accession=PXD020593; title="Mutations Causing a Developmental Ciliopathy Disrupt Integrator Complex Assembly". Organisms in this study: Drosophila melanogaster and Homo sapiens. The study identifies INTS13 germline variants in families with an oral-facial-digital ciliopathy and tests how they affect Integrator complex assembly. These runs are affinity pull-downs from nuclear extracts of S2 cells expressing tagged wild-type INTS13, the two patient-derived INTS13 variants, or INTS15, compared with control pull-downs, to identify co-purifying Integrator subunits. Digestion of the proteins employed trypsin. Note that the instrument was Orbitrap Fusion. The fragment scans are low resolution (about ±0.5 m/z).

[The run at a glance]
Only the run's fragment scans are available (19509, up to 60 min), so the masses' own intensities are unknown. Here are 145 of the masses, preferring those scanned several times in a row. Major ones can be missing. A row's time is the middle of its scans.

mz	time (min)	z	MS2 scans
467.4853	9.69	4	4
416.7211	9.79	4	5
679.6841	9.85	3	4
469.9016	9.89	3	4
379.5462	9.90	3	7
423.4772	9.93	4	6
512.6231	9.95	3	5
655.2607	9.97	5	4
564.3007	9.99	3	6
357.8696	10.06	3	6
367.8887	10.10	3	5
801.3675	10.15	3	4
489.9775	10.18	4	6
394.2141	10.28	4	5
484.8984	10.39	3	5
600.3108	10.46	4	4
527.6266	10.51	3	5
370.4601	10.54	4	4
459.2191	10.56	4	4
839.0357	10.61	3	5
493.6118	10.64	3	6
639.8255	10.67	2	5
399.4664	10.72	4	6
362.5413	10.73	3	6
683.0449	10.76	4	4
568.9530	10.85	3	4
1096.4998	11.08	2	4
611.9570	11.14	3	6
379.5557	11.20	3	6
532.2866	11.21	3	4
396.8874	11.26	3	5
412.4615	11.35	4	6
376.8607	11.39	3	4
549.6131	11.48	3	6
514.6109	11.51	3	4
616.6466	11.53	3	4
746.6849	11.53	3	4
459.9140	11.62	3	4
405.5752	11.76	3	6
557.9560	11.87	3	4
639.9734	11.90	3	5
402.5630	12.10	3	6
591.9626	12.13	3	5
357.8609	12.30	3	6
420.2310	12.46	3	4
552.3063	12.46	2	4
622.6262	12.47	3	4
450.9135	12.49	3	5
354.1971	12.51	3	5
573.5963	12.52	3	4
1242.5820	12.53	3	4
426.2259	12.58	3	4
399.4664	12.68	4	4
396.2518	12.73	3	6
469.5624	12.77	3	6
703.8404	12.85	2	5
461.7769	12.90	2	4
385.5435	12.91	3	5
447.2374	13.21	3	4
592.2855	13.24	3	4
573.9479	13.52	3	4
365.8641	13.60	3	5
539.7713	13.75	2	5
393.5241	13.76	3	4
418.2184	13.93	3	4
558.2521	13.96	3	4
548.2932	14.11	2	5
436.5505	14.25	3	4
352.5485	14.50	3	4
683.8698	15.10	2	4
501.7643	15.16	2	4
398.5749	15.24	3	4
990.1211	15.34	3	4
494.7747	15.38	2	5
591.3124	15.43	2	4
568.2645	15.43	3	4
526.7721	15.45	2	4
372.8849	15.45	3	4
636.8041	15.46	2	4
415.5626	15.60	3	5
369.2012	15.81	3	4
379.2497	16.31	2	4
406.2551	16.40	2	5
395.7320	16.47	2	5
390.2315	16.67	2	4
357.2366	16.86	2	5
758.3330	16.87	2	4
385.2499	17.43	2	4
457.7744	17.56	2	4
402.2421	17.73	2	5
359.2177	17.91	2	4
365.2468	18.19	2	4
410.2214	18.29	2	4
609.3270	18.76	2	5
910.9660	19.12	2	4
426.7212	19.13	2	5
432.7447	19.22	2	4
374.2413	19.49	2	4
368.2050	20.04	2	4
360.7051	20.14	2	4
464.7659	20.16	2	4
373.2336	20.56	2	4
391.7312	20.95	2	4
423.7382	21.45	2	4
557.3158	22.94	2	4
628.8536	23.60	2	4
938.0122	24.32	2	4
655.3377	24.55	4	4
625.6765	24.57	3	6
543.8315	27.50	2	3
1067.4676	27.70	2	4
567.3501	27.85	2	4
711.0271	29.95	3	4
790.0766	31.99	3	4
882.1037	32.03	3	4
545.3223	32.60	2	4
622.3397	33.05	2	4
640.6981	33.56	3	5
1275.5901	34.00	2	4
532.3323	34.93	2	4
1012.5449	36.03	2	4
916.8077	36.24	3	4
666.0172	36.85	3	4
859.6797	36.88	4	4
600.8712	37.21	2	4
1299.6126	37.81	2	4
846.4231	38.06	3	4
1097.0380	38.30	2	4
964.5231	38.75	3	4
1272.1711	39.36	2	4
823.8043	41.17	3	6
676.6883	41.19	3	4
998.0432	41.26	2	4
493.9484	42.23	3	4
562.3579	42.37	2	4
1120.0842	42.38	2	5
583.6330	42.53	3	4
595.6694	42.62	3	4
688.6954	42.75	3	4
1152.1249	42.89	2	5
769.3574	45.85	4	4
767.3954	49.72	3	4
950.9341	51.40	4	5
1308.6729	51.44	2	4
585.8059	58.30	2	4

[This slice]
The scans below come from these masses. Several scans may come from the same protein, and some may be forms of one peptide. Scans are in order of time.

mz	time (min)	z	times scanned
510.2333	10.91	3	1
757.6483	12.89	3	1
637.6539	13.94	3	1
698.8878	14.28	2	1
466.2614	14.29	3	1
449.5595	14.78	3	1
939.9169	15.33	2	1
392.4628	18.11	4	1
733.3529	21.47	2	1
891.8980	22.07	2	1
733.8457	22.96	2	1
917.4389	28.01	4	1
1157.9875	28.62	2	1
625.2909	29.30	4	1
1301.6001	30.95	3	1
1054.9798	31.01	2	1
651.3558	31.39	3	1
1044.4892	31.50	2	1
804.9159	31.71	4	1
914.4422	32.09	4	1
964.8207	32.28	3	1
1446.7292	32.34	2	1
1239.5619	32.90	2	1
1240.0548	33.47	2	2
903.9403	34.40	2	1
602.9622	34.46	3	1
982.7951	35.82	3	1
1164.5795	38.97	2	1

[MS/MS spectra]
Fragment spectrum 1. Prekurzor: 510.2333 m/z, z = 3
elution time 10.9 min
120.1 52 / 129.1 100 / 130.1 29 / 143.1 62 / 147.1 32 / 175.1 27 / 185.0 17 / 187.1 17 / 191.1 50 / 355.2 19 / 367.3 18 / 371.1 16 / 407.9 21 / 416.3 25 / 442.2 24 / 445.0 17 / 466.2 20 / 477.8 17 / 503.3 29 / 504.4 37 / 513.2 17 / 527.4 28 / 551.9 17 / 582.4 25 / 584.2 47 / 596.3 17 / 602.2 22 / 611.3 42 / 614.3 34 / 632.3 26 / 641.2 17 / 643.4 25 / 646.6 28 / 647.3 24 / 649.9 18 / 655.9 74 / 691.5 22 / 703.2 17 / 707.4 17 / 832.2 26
Peak identities: 147.1 = y1 +K, 355.2 = y3 +HA, 584.2 = y5 +TQ, 611.3 = y10(2+), 691.5 = y11(2+) +C[Carbamidomethyl], 445.0 = b3 +FC[Carbamidomethyl]H, 703.2 = b5 +EE, 832.2 = b6 +E, 129.1 = y1-H2O, 466.2 = y4-NH3, 647.3 = b10-H2O(2+), 407.9 = b6-H2O(2+) or y10(3+), 504.4 = precursor-H2O(3+), 120.1 = imm(F)
Proposed peptides:
  FC[Carbamidomethyl]HEEELTQHAK | 99%

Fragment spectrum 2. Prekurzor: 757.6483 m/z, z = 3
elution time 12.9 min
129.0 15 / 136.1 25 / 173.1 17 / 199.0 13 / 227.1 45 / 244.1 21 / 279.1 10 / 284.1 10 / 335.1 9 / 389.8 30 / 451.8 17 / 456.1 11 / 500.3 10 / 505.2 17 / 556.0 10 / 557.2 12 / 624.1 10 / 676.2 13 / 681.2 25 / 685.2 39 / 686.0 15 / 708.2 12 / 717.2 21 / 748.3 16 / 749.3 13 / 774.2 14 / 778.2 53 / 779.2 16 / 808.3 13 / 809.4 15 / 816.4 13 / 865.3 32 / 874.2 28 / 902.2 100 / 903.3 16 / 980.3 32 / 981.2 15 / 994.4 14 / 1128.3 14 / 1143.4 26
Peak identities: 335.1 = y3 +GMK, 624.1 = y6 +SSD, 681.2 = y7 +G, 778.2 = y8 +P, 389.8 = y8(2+), 865.3 = y9 +S, 980.3 = y10 +D, 1143.4 = y11 +Y, 685.2 = y13(2+) +PE, 244.1 = b2 +SR, 456.1 = b4 +PD, 557.2 = b5 +T, 279.1 = b5(2+), 717.2 = b6 +C[Carbamidomethyl], 774.2 = b7 +G, 902.2 = b8 +Q, 451.8 = b8(2+), 500.3 = b9(2+) +P, 1128.3 = b10 +E, 129.0 = y1-H2O, 676.2 = y13-H2O(2+), 227.1 = b2-NH3, 874.2 = a8, 136.1 = imm(Y), 779.2 = y8 M+1, 903.3 = b8 M+1, 981.2 = y10 M+1
Proposed peptides:
  SRPDTC[Carbamidomethyl]GQPEYDSPGSSDGMK | 99%

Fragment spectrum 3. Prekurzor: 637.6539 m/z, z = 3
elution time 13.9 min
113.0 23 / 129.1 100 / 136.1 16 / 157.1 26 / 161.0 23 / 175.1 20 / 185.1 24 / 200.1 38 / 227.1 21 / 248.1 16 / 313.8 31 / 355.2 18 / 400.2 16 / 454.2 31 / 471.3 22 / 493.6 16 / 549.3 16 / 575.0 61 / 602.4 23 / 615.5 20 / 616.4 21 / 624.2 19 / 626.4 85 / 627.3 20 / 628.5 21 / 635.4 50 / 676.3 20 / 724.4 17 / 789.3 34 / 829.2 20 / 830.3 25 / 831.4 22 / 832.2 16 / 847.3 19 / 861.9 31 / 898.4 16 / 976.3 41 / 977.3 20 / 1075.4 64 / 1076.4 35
Peak identities: 175.1 = y1 +R, 400.2 = y3 +KP, 626.4 = y5 +PE, 313.8 = y5(2+), 635.4 = y11(2+), 861.9 = y15(2+), 575.0 = y15(3+), 157.1 = y1-H2O, 624.2 = b6-H2O, 161.0 = a2, 493.6 = b9(2+) or y13-H2O(3+), 627.3 = y5 M+1
Proposed peptides:
  GMPEKVPMDTAQPEKPR | 90%

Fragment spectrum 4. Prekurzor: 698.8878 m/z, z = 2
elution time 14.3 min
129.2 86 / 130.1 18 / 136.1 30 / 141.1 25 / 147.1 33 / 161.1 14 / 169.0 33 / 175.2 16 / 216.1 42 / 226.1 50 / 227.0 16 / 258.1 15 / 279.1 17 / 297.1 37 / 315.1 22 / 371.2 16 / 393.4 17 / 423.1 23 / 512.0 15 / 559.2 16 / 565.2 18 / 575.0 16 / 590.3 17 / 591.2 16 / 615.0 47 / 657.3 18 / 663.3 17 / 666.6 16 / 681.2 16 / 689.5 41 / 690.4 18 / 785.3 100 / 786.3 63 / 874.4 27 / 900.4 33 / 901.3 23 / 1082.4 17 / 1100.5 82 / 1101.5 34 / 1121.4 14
Peak identities: 147.1 = y1 +K, 874.4 = y8, 1100.5 = y10 +PE, 615.0 = y11(2+) +K, 663.3 = y12(2+) +P, 169.0 = b2 +AP, 297.1 = b3 +K, 129.2 = y1-H2O, 279.1 = b3-H2O, 141.1 = a2, 689.5 = precursor-H2O(2+), 1101.5 = y10 M+1
Proposed peptides:
  APKPEPESSLTLK | 90%

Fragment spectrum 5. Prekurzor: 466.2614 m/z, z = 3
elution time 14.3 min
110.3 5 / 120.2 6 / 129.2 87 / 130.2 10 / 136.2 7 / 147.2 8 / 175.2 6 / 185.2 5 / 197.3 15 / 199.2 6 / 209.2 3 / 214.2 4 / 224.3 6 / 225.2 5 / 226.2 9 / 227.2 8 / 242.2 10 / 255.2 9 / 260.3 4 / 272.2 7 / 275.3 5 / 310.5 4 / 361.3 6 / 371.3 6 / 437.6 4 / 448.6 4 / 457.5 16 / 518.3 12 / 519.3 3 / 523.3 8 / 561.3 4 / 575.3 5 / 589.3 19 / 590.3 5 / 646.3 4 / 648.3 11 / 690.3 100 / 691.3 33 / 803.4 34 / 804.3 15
Peak identities: 147.2 = y1 +K, 260.3 = y2 +L, 361.3 = y3 +T, 561.3 = y5 +SL, 648.3 = y6 +S, 523.3 = b5, 129.2 = y1-H2O, 242.2 = y2-H2O
Proposed peptides:
  APKPEPESSLTLK | 99%

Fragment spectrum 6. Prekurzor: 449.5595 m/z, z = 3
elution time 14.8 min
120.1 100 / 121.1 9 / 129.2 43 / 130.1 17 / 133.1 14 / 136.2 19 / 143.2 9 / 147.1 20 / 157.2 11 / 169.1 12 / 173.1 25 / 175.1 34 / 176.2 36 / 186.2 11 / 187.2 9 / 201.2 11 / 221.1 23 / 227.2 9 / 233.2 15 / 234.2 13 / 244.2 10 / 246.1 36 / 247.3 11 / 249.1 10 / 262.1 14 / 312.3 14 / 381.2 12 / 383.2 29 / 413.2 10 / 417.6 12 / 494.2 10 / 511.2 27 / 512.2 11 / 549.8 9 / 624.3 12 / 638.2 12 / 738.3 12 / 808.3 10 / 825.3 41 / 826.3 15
Peak identities: 175.1 = y1 +R, 312.3 = y2 +H, 383.2 = y3 +A, 511.2 = y4 +Q, 624.3 = y5 +L, 738.3 = y6 +N, 825.3 = y7 +S, 413.2 = y7(2+), 549.8 = y9(2+) +C[Carbamidomethyl]I, 249.1 = b2 +FT, 221.1 = a2, 381.2 = a3, 494.2 = y4-NH3 or a4, 120.1 = imm(F), 512.2 = y4 M+1, 826.3 = y7 M+1
Proposed peptides:
  FTC[Carbamidomethyl]ISNLQAHR | 99%

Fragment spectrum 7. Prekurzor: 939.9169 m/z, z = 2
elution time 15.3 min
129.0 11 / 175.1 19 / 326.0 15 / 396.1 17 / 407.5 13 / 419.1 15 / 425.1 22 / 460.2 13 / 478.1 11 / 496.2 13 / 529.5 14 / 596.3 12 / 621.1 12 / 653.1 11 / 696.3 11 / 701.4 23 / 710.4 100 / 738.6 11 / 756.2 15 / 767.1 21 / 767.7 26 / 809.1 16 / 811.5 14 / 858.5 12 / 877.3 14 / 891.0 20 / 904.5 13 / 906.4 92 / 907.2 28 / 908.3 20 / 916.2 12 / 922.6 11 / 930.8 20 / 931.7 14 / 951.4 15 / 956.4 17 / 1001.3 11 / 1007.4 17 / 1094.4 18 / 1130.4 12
Peak identities: 175.1 = y1 +R, 419.1 = y3 +LM, 621.1 = y5 +SD, 906.4 = y8 +PTS, 1007.4 = y9 +T, 1094.4 = y10 +S, 710.4 = y14(2+), 460.2 = b5, 701.4 = y14-H2O(2+), 653.1 = b8-H2O, 930.8 = precursor-H2O(2+), 907.2 = y8 M+1
Proposed peptides:
  GNSSNPGGNSTPTSSDLMR | 99%

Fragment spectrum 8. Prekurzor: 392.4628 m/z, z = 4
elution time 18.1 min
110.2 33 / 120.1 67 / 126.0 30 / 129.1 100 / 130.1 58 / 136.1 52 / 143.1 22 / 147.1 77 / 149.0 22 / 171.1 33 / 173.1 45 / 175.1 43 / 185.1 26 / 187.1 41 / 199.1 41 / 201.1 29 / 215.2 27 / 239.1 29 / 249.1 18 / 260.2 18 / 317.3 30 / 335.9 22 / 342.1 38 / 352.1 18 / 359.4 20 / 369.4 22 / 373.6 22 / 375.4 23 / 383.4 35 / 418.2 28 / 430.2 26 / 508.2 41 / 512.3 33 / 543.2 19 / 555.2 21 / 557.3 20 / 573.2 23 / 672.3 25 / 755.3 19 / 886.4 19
Peak identities: 147.1 = y1 +K, 260.2 = y2 +I, 317.3 = y3 +G, 418.2 = y4 +T, 555.2 = y5 +H, 755.3 = y7 +TV, 886.4 = y8 +M, 512.3 = y9(2+) +H, 342.1 = y9(3+), 129.1 = y1-H2O, 369.4 = y7-H2O(2+), 199.1 = b2-H2O, 110.2 = imm(H)
Proposed peptides:
  ESLLTHMTVHTGIK | 99%

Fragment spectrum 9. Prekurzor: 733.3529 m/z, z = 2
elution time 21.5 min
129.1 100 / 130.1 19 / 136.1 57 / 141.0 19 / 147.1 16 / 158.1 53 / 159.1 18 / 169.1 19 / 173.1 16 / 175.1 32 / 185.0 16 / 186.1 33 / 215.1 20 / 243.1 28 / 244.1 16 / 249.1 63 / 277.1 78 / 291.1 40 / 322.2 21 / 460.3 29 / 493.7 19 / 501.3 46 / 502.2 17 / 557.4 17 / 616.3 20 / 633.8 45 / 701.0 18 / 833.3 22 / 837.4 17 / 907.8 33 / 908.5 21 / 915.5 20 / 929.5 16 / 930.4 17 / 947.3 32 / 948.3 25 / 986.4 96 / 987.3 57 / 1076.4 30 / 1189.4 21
Peak identities: 147.1 = y1 +K, 291.1 = y3 +SG, 501.3 = y5 +PI, 833.3 = y8 +GC[Carbamidomethyl]D, 947.3 = y9 +N, 1076.4 = y10 +E, 1189.4 = y11 +L, 277.1 = b2 +YL, 129.1 = y1-H2O, 186.1 = y2-H2O, 929.5 = y9-H2O, 930.4 = y9-NH3, 249.1 = a2, 616.3 = y6 or b5-NH3, 502.2 = y5 M+1
Proposed peptides:
  YLLENGC[Carbamidomethyl]DPISGK | 99%

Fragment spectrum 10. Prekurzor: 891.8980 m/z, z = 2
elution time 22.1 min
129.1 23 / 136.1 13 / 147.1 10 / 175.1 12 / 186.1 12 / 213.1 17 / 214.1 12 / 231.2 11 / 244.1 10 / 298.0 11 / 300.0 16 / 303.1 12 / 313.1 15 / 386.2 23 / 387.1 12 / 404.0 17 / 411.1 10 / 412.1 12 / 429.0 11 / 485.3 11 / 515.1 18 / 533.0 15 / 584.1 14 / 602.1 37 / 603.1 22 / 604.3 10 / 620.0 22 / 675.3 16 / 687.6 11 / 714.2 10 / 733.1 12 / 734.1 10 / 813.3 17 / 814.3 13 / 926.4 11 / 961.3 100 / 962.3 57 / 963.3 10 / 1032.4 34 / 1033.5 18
Peak identities: 147.1 = y1 +K, 961.3 = y11, 1032.4 = y12 +A, 303.1 = b2 +[Acetyl]-ME, 404.0 = b3 +T, 533.0 = b4 +E, 620.0 = b5 +S, 129.1 = y1-H2O, 515.1 = b4-H2O, 602.1 = b5-H2O, 733.1 = b6-H2O, 962.3 = y11 M+1, 1033.5 = y12 M+1
Proposed peptides:
  [Acetyl]-METESMAPSSSAAAAATK | 90%

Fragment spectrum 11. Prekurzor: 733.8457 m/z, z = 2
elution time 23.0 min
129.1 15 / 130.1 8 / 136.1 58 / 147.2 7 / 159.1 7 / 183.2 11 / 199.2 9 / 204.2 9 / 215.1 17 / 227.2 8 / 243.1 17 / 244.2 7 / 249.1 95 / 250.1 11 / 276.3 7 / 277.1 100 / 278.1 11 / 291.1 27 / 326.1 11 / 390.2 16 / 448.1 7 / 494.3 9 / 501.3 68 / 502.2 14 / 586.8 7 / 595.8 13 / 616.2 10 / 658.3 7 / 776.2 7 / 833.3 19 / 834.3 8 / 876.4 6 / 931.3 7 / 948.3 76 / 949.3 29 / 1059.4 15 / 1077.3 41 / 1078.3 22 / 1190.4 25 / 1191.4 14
Against scan 9, the neutral mass is about 0.99 Da heavier. The peaks in common include that scan's b2, y1, y3, y5 and y8.
Peak identities: 147.2 = y1 +K, 204.2 = y2 +G, 291.1 = y3 +S, 501.3 = y5 +PI, 776.2 = y7 +C[Carbamidomethyl]D, 833.3 = y8 +G, 948.3 = y9 +N[Deamidated], 1077.3 = y10 +E, 1190.4 = y11 +L, 595.8 = y11(2+), 277.1 = b2 +YL, 390.2 = b3 +L, 129.1 = y1-H2O, 931.3 = y9-NH3, 1059.4 = y10-H2O, 586.8 = y11-H2O(2+), 249.1 = a2, 616.2 = y6 or b5-H2O, 502.2 = y5 M+1, 1078.3 = y10 M+1, 1191.4 = y11 M+1
Proposed peptides:
  YLLEN[Deamidated]GC[Carbamidomethyl]DPISGK | 98%

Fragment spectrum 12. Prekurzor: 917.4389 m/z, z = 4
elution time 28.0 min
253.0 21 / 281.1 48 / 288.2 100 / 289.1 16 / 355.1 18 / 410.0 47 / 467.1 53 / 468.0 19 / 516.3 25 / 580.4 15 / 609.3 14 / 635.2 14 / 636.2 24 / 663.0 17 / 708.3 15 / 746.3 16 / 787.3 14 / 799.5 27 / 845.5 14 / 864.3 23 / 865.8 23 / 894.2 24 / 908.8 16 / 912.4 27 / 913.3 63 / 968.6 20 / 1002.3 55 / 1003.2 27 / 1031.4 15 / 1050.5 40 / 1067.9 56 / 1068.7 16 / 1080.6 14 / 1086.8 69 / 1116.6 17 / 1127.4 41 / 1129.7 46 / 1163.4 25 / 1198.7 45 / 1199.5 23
Peak identities: 288.2 = y2 +IR, 708.3 = y6, 1031.4 = y8 +HW, 516.3 = y8(2+), 580.4 = y9(2+) +K, 1198.7 = y21(2+), 799.5 = y21(3+), 968.6 = y26(3+), 1002.3 = y27(3+) +T, 1067.9 = y29(3+) +PV, 1086.8 = y30(3+) +G, 1129.7 = y31(3+) +E, 281.1 = b2 +C[Pyro-carbamidomethyl]H, 410.0 = b3 +E, 467.1 = b4 +G, 663.0 = b6 +PV, 636.2 = b12(2+), 1127.4 = b31(3+), 746.3 = b7-H2O, 1116.6 = b11-H2O, 1050.5 = b20-H2O(2+), 253.0 = a2, 635.2 = a6, 894.2 = y7 or b17-H2O(2+), 468.0 = b4 M+1
Proposed peptides:
  C[Pyro-carbamidomethyl]HEGPVTGLSLHPTGDYLLSTSSDKHWAFSDIR | 40%

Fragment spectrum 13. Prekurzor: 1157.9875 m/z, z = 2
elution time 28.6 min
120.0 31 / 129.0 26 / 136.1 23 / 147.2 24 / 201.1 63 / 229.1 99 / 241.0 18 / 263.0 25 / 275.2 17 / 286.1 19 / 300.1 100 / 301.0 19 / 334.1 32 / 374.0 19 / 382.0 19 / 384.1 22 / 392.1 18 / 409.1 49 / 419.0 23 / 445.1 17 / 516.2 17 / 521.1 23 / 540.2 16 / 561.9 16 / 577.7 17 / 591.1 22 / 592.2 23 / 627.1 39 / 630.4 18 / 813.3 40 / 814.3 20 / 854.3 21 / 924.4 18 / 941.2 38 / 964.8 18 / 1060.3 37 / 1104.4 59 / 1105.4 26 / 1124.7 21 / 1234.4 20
Peak identities: 147.2 = y1 +K, 409.1 = y3 +YV, 540.2 = y4 +M, 627.1 = y5 +S, 813.3 = y7 +DA, 941.2 = y8 +Q, 1104.4 = y9 +Y, 229.1 = b2 +VE, 300.1 = b3 +A, 561.9 = b5 +FD, 129.0 = y1-H2O, 392.1 = y3-NH3, 924.4 = y8-NH3, 201.1 = a2, 419.0 = a4, 120.0 = imm(F), 136.1 = imm(Y), 814.3 = y7 M+1, 1105.4 = y9 M+1
Proposed peptides:
  VEAFDEEDFEYQDASMYVK | 99%

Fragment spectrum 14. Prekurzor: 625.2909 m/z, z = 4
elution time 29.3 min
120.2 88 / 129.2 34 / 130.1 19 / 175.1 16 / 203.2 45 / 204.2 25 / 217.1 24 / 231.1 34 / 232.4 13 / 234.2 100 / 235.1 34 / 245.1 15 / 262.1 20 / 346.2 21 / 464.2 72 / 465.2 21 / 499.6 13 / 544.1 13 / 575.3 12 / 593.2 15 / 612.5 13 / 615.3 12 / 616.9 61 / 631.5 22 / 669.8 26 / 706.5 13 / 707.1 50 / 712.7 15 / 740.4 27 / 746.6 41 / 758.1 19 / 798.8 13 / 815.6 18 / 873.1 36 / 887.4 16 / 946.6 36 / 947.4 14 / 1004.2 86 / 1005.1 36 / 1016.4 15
Peak identities: 464.2 = y4, 593.2 = y5 +E, 740.4 = y6 +F, 887.4 = y7 +F, 1016.4 = y8 +E, 758.1 = y12(2+), 815.6 = y13(2+) +D, 544.1 = y13(3+), 873.1 = y14(2+) +D, 946.6 = y15(2+) +F, 631.5 = y15(3+), 1004.2 = y16(2+) +D, 712.7 = y17(3+) +E, 746.6 = y18(3+) +T, 262.1 = b2 +NF, 129.2 = y1-H2O, 575.3 = y5-H2O, 245.1 = b2-NH3, 346.2 = b3-NH3, 612.5 = b10-H2O(2+), 234.2 = a2, 120.2 = imm(F), 465.2 = y4 M+1
Proposed peptides:
  NFTEDFDDEKLKEFFEPYGK | 99%

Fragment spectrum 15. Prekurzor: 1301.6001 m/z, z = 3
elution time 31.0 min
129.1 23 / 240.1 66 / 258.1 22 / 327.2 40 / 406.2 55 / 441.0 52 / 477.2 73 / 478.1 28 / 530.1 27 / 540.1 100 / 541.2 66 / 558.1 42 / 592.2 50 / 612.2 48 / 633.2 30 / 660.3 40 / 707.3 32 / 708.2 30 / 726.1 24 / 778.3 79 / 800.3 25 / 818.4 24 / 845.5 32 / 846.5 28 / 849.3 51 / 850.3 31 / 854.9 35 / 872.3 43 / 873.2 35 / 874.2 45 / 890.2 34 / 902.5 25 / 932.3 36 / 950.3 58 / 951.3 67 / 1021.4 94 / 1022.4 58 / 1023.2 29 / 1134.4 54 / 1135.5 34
Peak identities: 406.2 = y3 +C[Carbamidomethyl]VK, 477.2 = y4 +A, 592.2 = y5 +D, 707.3 = y6 +D, 778.3 = y7 +A, 849.3 = y8 +A, 950.3 = y9 +T, 1021.4 = y10 +A, 1134.4 = y11 +L, 258.1 = b2 +EQ, 558.1 = b5 +SNV, 890.2 = b8 +ANF, 129.1 = y1-H2O, 441.0 = b4-H2O, 540.1 = b5-H2O, 612.2 = b6-NH3, 726.1 = b7-NH3, 872.3 = b8-H2O, 530.1 = a5, 478.1 = y4 M+1, 850.3 = y8 M+1, 1022.4 = y10 M+1, 1135.5 = y11 M+1
Proposed peptides:
  EQSNVANFPGHTGPISAISFSEN[Deamidated]GYYLATAADDAC[Carbamidomethyl]VK | 70%

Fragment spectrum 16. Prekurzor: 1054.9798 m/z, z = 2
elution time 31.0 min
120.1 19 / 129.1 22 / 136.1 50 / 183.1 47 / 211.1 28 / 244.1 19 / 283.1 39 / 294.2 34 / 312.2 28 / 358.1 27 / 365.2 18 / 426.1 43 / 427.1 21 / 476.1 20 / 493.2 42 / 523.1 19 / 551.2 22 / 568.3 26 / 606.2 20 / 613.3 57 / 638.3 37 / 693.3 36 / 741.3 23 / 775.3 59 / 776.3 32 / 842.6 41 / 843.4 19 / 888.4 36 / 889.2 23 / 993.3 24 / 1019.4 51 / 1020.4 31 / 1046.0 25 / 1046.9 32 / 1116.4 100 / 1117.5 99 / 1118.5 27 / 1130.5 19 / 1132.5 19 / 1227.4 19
Peak identities: 551.2 = y4, 638.3 = y5 +S, 775.3 = y6 +H, 888.4 = y7 +I, 1019.4 = y8 +M, 1132.5 = y9 +L, 476.1 = b4, 1046.0 = precursor-H2O(2+), 1046.9 = precursor-NH3(2+), 120.1 = imm(F), 776.3 = y6 M+1, 1020.4 = y8 M+1
Proposed peptides:
  TMQDEWDALMIHSFTQR | 90%

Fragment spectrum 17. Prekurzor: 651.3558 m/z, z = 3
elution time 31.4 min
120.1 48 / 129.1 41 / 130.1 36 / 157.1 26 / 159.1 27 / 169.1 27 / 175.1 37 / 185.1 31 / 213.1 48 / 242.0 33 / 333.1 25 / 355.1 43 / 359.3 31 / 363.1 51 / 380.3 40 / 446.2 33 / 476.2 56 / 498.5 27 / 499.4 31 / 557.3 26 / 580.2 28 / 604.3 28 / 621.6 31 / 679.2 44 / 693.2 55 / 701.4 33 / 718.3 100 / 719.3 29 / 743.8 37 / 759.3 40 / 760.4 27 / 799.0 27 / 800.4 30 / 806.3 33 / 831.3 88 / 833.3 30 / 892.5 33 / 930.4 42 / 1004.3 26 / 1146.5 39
Peak identities: 175.1 = y1 +R, 363.1 = y3 +ST, 476.2 = y4 +L, 604.3 = y5 +Q, 718.3 = y6 +N, 831.3 = y7 +L, 930.4 = y8 +V, 1146.5 = y10 +SE, 743.8 = y13(2+) +NLI, 580.2 = b5, 693.2 = b6 +L, 806.3 = b7 +I, 157.1 = y1-H2O, 1004.3 = b9-H2O, 719.3 = y6 M+1
Proposed peptides:
  LNHTNLISEVLNQLSTR | 99%

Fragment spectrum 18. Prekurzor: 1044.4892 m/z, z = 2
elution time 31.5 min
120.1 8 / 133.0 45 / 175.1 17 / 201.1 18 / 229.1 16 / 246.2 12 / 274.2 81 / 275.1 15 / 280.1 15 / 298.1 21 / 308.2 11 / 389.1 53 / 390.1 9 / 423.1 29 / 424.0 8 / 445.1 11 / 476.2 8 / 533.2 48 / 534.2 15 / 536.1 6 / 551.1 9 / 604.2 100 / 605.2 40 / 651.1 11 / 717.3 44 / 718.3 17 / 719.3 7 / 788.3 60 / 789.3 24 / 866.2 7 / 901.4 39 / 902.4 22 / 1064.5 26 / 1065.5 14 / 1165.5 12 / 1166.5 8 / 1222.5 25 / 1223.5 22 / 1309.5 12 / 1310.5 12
Peak identities: 175.1 = y1 +R, 274.2 = y2 +V, 476.2 = y4 +SD, 533.2 = y5 +G, 604.2 = y6 +A, 717.3 = y7 +I, 788.3 = y8 +A, 901.4 = y9 +L, 1064.5 = y10 +Y, 1165.5 = y11 +T, 1222.5 = y12 +G, 1309.5 = y13 +S, 229.1 = b2 +DL, 536.1 = b4 +C[Carbamidomethyl]F, 651.1 = b5 +D, 866.2 = b7 +QS, 201.1 = a2, 389.1 = y3 or b3, 120.1 = imm(F), 534.2 = y5 M+1, 605.2 = y6 M+1, 718.3 = y7 M+1, 789.3 = y8 M+1, 902.4 = y9 M+1, 1065.5 = y10 M+1, 1166.5 = y11 M+1, 1223.5 = y12 M+1, 1310.5 = y13 M+1
Proposed peptides:
  DLC[Carbamidomethyl]FDQSGTYLAIAGSDVR | 99%

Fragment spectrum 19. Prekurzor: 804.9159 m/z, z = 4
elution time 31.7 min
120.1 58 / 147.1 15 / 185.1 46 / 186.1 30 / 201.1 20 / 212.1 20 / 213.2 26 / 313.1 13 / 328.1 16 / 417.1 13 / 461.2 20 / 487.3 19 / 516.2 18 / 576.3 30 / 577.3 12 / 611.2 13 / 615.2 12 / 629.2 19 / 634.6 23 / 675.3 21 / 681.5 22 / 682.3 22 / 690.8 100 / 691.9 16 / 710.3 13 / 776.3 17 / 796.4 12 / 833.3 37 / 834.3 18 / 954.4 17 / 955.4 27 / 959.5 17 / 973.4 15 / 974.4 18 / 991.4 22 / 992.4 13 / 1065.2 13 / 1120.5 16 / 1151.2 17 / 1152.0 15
Peak identities: 147.1 = y1 +K, 461.2 = y4 +SQV, 576.3 = y5 +D, 675.3 = y6 +V, 776.3 = y7 +T, 833.3 = y8 +G, 417.1 = y8(2+), 991.4 = y10 +GT, 959.5 = y18(2+), 213.2 = b2 +VI, 328.1 = b3 +D, 629.2 = b6 +TAE, 973.4 = y10-H2O, 1120.5 = y11-H2O, 1151.2 = y22-H2O(2+), 611.2 = b6-H2O, 710.3 = b7-H2O, 185.1 = a2, 974.4 = y10-NH3 or b19-H2O(2+), 120.1 = imm(F), 577.3 = y5 M+1, 834.3 = y8 M+1, 992.4 = y10 M+1
Proposed peptides:
  VIDTAEVGLTTAQFHPDGLIFGTGTVDSQVK | 90%

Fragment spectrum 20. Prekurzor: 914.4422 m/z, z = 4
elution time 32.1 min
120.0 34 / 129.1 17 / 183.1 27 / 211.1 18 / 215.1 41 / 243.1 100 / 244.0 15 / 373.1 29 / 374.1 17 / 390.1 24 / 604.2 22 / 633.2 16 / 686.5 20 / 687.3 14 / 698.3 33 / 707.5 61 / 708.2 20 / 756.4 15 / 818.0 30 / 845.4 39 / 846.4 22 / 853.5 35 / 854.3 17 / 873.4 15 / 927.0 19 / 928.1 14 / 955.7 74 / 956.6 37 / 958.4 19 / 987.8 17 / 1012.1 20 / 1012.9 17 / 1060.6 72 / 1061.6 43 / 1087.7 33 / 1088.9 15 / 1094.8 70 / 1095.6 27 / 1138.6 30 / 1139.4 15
Peak identities: 390.1 = y3 +NEK, 604.2 = y5 +TI, 845.4 = y7 +QL, 818.0 = y14(2+), 853.5 = y15(2+) +A, 927.0 = y16(2+) +F, 955.7 = y17(2+) +G, 1012.1 = y18(2+) +L, 1060.6 = y19(2+) +P, 707.5 = y19(3+), 756.4 = y20(3+) +F, 1094.8 = y29(3+), 1138.6 = y30(3+) +M, 243.1 = b2 +IE, 873.4 = b15(2+), 129.1 = y1-H2O, 373.1 = y3-NH3, 215.1 = a2, 120.0 = imm(F), 846.4 = y7 M+1
Proposed peptides:
  IEMPLSEDKDETFPLGFAFDTSTTHQLTINEK | 90%

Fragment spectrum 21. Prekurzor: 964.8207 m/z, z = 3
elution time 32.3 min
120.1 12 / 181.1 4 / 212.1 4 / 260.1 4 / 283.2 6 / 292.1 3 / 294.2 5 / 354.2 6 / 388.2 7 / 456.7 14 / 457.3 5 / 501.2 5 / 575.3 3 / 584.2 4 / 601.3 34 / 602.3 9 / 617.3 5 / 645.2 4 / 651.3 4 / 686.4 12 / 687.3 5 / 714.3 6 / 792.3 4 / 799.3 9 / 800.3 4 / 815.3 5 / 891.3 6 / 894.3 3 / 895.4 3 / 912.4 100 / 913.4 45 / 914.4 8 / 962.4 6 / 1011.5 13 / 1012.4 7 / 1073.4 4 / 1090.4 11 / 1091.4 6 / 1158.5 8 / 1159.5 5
Peak identities: 601.3 = y5, 714.3 = y6 +L, 815.3 = y7 +T, 912.4 = y8 +P, 456.7 = y8(2+), 1011.5 = y9 +V, 1158.5 = y10 +F, 260.1 = b2 +MQ, 388.2 = b3 +Q, 501.2 = b4 +L, 686.4 = b6 +GQ, 799.3 = b7 +I, 962.4 = b8 +Y, 1090.4 = b9 +Q, 584.2 = y5-NH3, 894.3 = y8-H2O, 895.4 = y8-NH3, 1073.4 = b9-NH3, 120.1 = imm(F), 602.3 = y5 M+1, 687.3 = b6 M+1, 800.3 = b7 M+1, 913.4 = y8 M+1, 1012.4 = y9 M+1, 1091.4 = b9 M+1, 1159.5 = y10 M+1
Proposed peptides:
  MQQLGQIYQPNAASGFFVPTLPSNQR | 99%

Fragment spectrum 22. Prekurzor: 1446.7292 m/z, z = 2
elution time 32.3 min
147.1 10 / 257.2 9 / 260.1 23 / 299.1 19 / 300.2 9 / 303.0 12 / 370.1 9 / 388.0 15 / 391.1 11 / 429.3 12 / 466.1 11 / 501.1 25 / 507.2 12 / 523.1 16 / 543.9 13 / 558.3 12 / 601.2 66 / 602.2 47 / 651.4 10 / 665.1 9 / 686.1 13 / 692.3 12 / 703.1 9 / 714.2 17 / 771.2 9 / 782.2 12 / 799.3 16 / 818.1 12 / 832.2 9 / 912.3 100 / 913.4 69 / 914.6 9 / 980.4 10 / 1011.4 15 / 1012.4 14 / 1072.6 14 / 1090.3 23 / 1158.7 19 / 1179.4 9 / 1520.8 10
The same neutral mass as scan 21, at another charge and at about the same time. Shared peaks include scan 21's b6, b7, b9, y5, y6, y8, y9 and y10.
Peak identities: 303.0 = y2 +QR, 601.2 = y5 +PSN, 714.2 = y6 +L, 912.3 = y8 +PT, 1011.4 = y9 +V, 1158.7 = y10 +F, 1520.8 = y14, 260.1 = b2 +MQ, 388.0 = b3 +Q, 501.1 = b4 +L, 558.3 = b5 +G, 686.1 = b6 +Q, 799.3 = b7 +I, 1090.3 = b9 +YQ, 370.1 = b3-H2O, 782.2 = b7-NH3, 771.2 = a7, 913.4 = y8 M+1
Proposed peptides:
  MQQLGQIYQPNAASGFFVPTLPSNQR | 99%

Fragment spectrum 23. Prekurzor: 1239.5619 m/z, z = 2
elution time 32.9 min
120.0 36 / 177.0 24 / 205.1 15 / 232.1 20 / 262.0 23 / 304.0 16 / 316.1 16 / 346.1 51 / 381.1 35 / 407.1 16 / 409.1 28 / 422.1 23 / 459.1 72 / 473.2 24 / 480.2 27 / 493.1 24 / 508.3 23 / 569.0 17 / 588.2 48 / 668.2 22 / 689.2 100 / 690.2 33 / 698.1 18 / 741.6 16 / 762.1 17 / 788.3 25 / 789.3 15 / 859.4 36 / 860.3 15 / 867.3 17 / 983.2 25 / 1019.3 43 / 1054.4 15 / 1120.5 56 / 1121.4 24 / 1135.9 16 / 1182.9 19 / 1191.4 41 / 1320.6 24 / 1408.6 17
Peak identities: 232.1 = y2 +GR, 346.1 = y3 +N, 459.1 = y4 +L, 588.2 = y5 +E, 689.2 = y6 +T, 788.3 = y7 +V, 859.4 = y8 +A, 1019.3 = y9 +C[Carbamidomethyl], 1120.5 = y10 +T, 1191.4 = y11 +A, 1320.6 = y12 +E, 205.1 = b2 +GF, 262.0 = b3 +G, 409.1 = b4 +F, 508.3 = b5 +V, 668.2 = b6 +C[Carbamidomethyl], 1054.4 = b10-NH3, 177.0 = a2, 381.1 = a4, 480.2 = a5, 120.0 = imm(F), 690.2 = y6 M+1, 789.3 = y7 M+1, 860.3 = y8 M+1, 1121.4 = y10 M+1
Proposed peptides:
  GFGFVC[Carbamidomethyl]FNAASEATC[Carbamidomethyl]AVTELNGR | 99%

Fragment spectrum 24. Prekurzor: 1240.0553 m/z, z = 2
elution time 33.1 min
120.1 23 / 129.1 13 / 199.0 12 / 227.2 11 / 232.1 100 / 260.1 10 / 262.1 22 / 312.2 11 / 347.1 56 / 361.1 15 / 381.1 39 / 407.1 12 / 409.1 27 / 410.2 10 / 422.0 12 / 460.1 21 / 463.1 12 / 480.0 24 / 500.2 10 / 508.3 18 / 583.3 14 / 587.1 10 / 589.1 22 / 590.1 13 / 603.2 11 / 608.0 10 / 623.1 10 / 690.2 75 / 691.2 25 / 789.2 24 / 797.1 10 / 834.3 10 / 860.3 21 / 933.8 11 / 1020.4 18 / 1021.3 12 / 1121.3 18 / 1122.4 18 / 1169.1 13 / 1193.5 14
Against scan 23, this peptide measures about 0.99 Da heavier. Shared peaks include that scan's b3, b4, b5 and y2.
Peak identities: 232.1 = y2 +GR, 347.1 = y3 +N[Deamidated], 460.1 = y4 +L, 589.1 = y5 +E, 690.2 = y6 +T, 789.2 = y7 +V, 860.3 = y8 +A, 1020.4 = y9 +C[Carbamidomethyl], 262.1 = b3 +GFG, 409.1 = b4 +F, 508.3 = b5 +V, 381.1 = a4, 120.1 = imm(F), 410.2 = b4 M+1, 691.2 = y6 M+1, 1021.3 = y9 M+1
Proposed peptides:
  GFGFVC[Carbamidomethyl]FNAASEATC[Carbamidomethyl]AVTELN[Deamidated]GR | 99%

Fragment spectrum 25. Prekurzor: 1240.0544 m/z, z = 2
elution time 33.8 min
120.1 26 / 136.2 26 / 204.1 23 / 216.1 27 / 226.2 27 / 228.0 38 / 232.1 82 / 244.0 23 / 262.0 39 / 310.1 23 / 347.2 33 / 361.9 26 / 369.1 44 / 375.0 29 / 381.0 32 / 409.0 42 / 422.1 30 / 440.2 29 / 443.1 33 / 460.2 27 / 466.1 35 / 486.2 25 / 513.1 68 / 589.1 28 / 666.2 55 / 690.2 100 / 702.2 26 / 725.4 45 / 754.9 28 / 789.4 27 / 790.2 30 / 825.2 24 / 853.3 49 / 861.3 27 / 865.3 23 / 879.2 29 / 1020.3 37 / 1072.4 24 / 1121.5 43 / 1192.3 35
Same precursor as scan 24. Recurring here: scan 24's b4, y2, y3, y4, y5, y6, y7 and y9.
Peak identities: 232.1 = y2 +GR, 347.2 = y3 +N[Deamidated], 460.2 = y4 +L, 589.1 = y5 +E, 690.2 = y6 +T, 789.4 = y7 +V, 1020.3 = y9 +C[Carbamidomethyl]A, 1121.5 = y10 +T, 1192.3 = y11 +A, 262.0 = b3 +GFG, 409.0 = b4 +F, 244.0 = b3-H2O, 381.0 = a4, 120.1 = imm(F)
Proposed peptides:
  GFGFVC[Carbamidomethyl]FNAASEATC[Carbamidomethyl]AVTELN[Deamidated]GR | 98%

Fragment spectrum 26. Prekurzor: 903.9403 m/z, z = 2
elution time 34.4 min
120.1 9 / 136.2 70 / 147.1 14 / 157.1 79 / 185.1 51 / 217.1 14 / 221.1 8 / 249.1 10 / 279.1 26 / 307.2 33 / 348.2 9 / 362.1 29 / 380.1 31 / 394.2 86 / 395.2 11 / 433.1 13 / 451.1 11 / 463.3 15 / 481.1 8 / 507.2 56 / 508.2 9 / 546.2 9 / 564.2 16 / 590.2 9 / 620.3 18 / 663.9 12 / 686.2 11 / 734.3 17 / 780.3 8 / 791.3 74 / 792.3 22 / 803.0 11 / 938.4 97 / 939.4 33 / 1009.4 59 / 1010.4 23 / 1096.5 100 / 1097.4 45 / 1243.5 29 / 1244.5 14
Peak identities: 147.1 = y1 +K, 307.2 = y2 +C[Carbamidomethyl], 394.2 = y3 +S, 507.2 = y4 +L, 620.3 = y5 +I, 734.3 = y6 +N, 791.3 = y7 +G, 938.4 = y8 +F, 1009.4 = y9 +A, 1096.5 = y10 +S, 1243.5 = y11 +F, 185.1 = b2 +AI, 348.2 = b3 +Y, 463.3 = b4 +D, 564.2 = b5 +T, 663.9 = y12-H2O(2+), 803.0 = y14-H2O(2+), 546.2 = b5-H2O, 780.3 = b7-H2O, 157.1 = a2, 120.1 = imm(F), 136.2 = imm(Y), 395.2 = y3 M+1, 508.2 = y4 M+1, 792.3 = y7 M+1, 939.4 = y8 M+1, 1010.4 = y9 M+1, 1097.4 = y10 M+1, 1244.5 = y11 M+1
Proposed peptides:
  AIYDTFSAFGNILSC[Carbamidomethyl]K | 95%

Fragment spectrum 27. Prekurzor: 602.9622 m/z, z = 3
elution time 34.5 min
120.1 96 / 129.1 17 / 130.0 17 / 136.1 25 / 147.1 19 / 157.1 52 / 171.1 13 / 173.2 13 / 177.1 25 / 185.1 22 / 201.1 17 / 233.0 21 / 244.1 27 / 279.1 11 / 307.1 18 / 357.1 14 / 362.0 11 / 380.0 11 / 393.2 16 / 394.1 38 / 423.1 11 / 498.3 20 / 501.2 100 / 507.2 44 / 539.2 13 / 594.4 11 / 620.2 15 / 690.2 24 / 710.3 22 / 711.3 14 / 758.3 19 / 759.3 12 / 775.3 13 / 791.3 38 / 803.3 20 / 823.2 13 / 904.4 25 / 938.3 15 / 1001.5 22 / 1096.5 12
The same neutral mass as scan 26, in a different charge state and at about the same time. Recurring here: scan 26's y1, y2, y3, y4, y5, y7, y8 and y10.
Peak identities: 147.1 = y1 +K, 307.1 = y2 +C[Carbamidomethyl], 394.1 = y3 +S, 507.2 = y4 +L, 620.2 = y5 +I, 791.3 = y7 +GN, 938.3 = y8 +F, 1096.5 = y10 +SA, 185.1 = b2 +AI, 594.4 = b11(2+), 129.1 = y1-H2O, 157.1 = a2, 120.1 = imm(F), 136.1 = imm(Y)
Proposed peptides:
  AIYDTFSAFGNILSC[Carbamidomethyl]K | 95%

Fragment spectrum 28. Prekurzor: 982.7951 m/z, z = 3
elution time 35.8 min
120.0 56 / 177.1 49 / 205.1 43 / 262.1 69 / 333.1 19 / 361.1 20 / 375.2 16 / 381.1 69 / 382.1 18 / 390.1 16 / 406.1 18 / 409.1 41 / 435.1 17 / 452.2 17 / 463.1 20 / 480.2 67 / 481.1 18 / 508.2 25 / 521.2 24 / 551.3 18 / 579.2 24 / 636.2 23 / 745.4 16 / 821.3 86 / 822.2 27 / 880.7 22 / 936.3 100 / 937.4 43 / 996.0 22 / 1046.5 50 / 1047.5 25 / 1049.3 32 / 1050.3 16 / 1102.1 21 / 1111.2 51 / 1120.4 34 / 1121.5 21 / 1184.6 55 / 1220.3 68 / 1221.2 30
Peak identities: 333.1 = y3 +EGK, 390.1 = y4 +G, 521.2 = y5 +M, 636.2 = y6 +D, 821.3 = y8 +GK, 936.3 = y9 +N[Deamidated], 1049.3 = y10 +L, 1120.4 = y11 +A, 745.4 = y15(2+), 880.7 = y18(2+) +AAE, 996.0 = y20(2+) +TE, 1046.5 = y21(2+) +T, 1111.2 = y22(2+) +E, 1184.6 = y23(2+) +F, 1220.3 = y24(2+) +A, 205.1 = b2 +GF, 262.1 = b3 +G, 409.1 = b4 +F, 508.2 = b5 +V, 579.2 = b6 +A, 1102.1 = y22-H2O(2+), 177.1 = a2, 381.1 = a4, 480.2 = a5, 551.3 = a6, 120.0 = imm(F), 822.2 = y8 M+1, 937.4 = y9 M+1, 1050.3 = y10 M+1, 1121.5 = y11 M+1
Proposed peptides:
  GFGFVAFETTEAAEAAVQALN[Deamidated]GKDMGEGK | 98%

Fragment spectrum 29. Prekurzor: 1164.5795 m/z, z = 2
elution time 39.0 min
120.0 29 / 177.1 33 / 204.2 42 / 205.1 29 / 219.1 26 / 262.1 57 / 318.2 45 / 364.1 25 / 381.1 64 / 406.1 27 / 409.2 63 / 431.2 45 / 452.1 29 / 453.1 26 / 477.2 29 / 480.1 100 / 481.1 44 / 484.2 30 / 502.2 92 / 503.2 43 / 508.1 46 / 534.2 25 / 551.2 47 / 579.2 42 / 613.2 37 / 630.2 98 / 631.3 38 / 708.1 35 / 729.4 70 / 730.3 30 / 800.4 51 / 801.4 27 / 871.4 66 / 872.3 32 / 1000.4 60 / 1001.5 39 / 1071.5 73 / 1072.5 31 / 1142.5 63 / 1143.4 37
Relative to scan 28, this peptide measures about 618.22 Da lighter. Shared peaks include scan 28's b3, b4, b5 and b6. Shifted by that mass: that scan's y9 to 318.2 (y3 here), y10 to 431.2 (y4 here), y11 to 502.2 (y5 here).
Peak identities: 204.2 = y2 +GK, 318.2 = y3 +N, 431.2 = y4 +L, 502.2 = y5 +A, 630.2 = y6 +Q, 729.4 = y7 +V, 800.4 = y8 +A, 871.4 = y9 +A, 1000.4 = y10 +E, 1071.5 = y11 +A, 1142.5 = y12 +A, 262.1 = b3 +GFG, 409.2 = b4 +F, 508.1 = b5 +V, 579.2 = b6 +A, 484.2 = y5-H2O, 177.1 = a2, 480.1 = a5, 551.2 = a6, 120.0 = imm(F), 631.3 = y6 M+1, 730.3 = y7 M+1, 801.4 = y8 M+1, 872.3 = y9 M+1, 1001.5 = y10 M+1, 1072.5 = y11 M+1, 1143.4 = y12 M+1
Proposed peptides:
  GFGFVAFETTEAAEAAVQALNGK | 99%

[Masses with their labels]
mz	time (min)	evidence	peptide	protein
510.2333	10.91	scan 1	FC[Carbamidomethyl]HEEELTQHAK	zf30C
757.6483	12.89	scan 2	SRPDTC[Carbamidomethyl]GQPEYDSPGSSDGMK	zf30C
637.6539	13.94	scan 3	GMPEKVPMDTAQPEKPR	Nelf-E
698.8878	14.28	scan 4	APKPEPESSLTLK	Nelf-E
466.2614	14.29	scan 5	APKPEPESSLTLK	Nelf-E
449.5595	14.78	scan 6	FTC[Carbamidomethyl]ISNLQAHR	zf30C
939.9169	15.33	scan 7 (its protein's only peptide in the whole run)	GNSSNPGGNSTPTSSDLMR	Atxn7 (rests on one peptide)
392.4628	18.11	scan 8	ESLLTHMTVHTGIK	zf30C
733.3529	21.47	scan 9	YLLENGC[Carbamidomethyl]DPISGK	Prp19
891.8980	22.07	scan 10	[Acetyl]-METESMAPSSSAAAAATK	zf30C
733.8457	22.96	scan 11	YLLEN[Deamidated]GC[Carbamidomethyl]DPISGK	Prp19
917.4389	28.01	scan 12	C[Pyro-carbamidomethyl]HEGPVTGLSLHPTGDYLLSTSSDKHWAFSDIR (only a guess)	Prp19, if the peptide is right
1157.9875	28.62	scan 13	VEAFDEEDFEYQDASMYVK	zf30C
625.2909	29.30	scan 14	NFTEDFDDEKLKEFFEPYGK	pAbp
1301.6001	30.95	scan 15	EQSNVANFPGHTGPISAISFSEN[Deamidated]GYYLATAADDAC[Carbamidomethyl]VK (uncertain)	Prp19, if the peptide is right
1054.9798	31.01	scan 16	TMQDEWDALMIHSFTQR	Prp19
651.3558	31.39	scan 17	LNHTNLISEVLNQLSTR	Cul1
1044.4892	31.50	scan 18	DLC[Carbamidomethyl]FDQSGTYLAIAGSDVR	Prp19
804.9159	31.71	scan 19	VIDTAEVGLTTAQFHPDGLIFGTGTVDSQVK	Prp19
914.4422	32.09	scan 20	IEMPLSEDKDETFPLGFAFDTSTTHQLTINEK	Nup214
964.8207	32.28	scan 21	MQQLGQIYQPNAASGFFVPTLPSNQR	pAbp
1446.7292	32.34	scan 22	MQQLGQIYQPNAASGFFVPTLPSNQR	pAbp
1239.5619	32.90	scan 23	GFGFVC[Carbamidomethyl]FNAASEATC[Carbamidomethyl]AVTELNGR	pAbp
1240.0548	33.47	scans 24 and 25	GFGFVC[Carbamidomethyl]FNAASEATC[Carbamidomethyl]AVTELN[Deamidated]GR	pAbp
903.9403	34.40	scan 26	AIYDTFSAFGNILSC[Carbamidomethyl]K	pAbp (or a close relative)
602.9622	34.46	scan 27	AIYDTFSAFGNILSC[Carbamidomethyl]K	pAbp (or a close relative)
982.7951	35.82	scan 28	GFGFVAFETTEAAEAAVQALN[Deamidated]GKDMGEGK	pAbp
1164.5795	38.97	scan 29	GFGFVAFETTEAAEAAVQALNGK	pAbp

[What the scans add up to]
- Scans 1, 2, 6, 8, 10 and 13: 6 peptides of Zinc finger 30C (zf30C, O44122, Drosophila melanogaster). These scans cover residues 1-18, 68-79, 153-173, 254-272, 643-656 and 667-677 of its 777 residues.
- Scans 3, 4 and 5: 2 peptides of Negative elongation factor E (Nelf-E, P92204, Drosophila melanogaster). These scans cover residues 36-48 and 147-163 of its 280 residues.
- Scans 9, 11, 16, 18 and 19: 4 peptides of Pre-mRNA-processing factor 19 (Prp19, Q7KLW9, Drosophila melanogaster). These scans cover residues 33-45, 77-93, 345-375 and 440-458 of its 505 residues. Scans 12 and 15 may belong here too.
- Scans 14, 21, 22, 23, 24, 25, 26, 27, 28 and 29: 6 peptides of Polyadenylate-binding protein (pAbp, P21187, Drosophila melanogaster). These scans cover residues 105-120, 189-208, 224-252, 328-350 and 385-410 of its 634 residues. 1 of the peptides could also come from a close relative.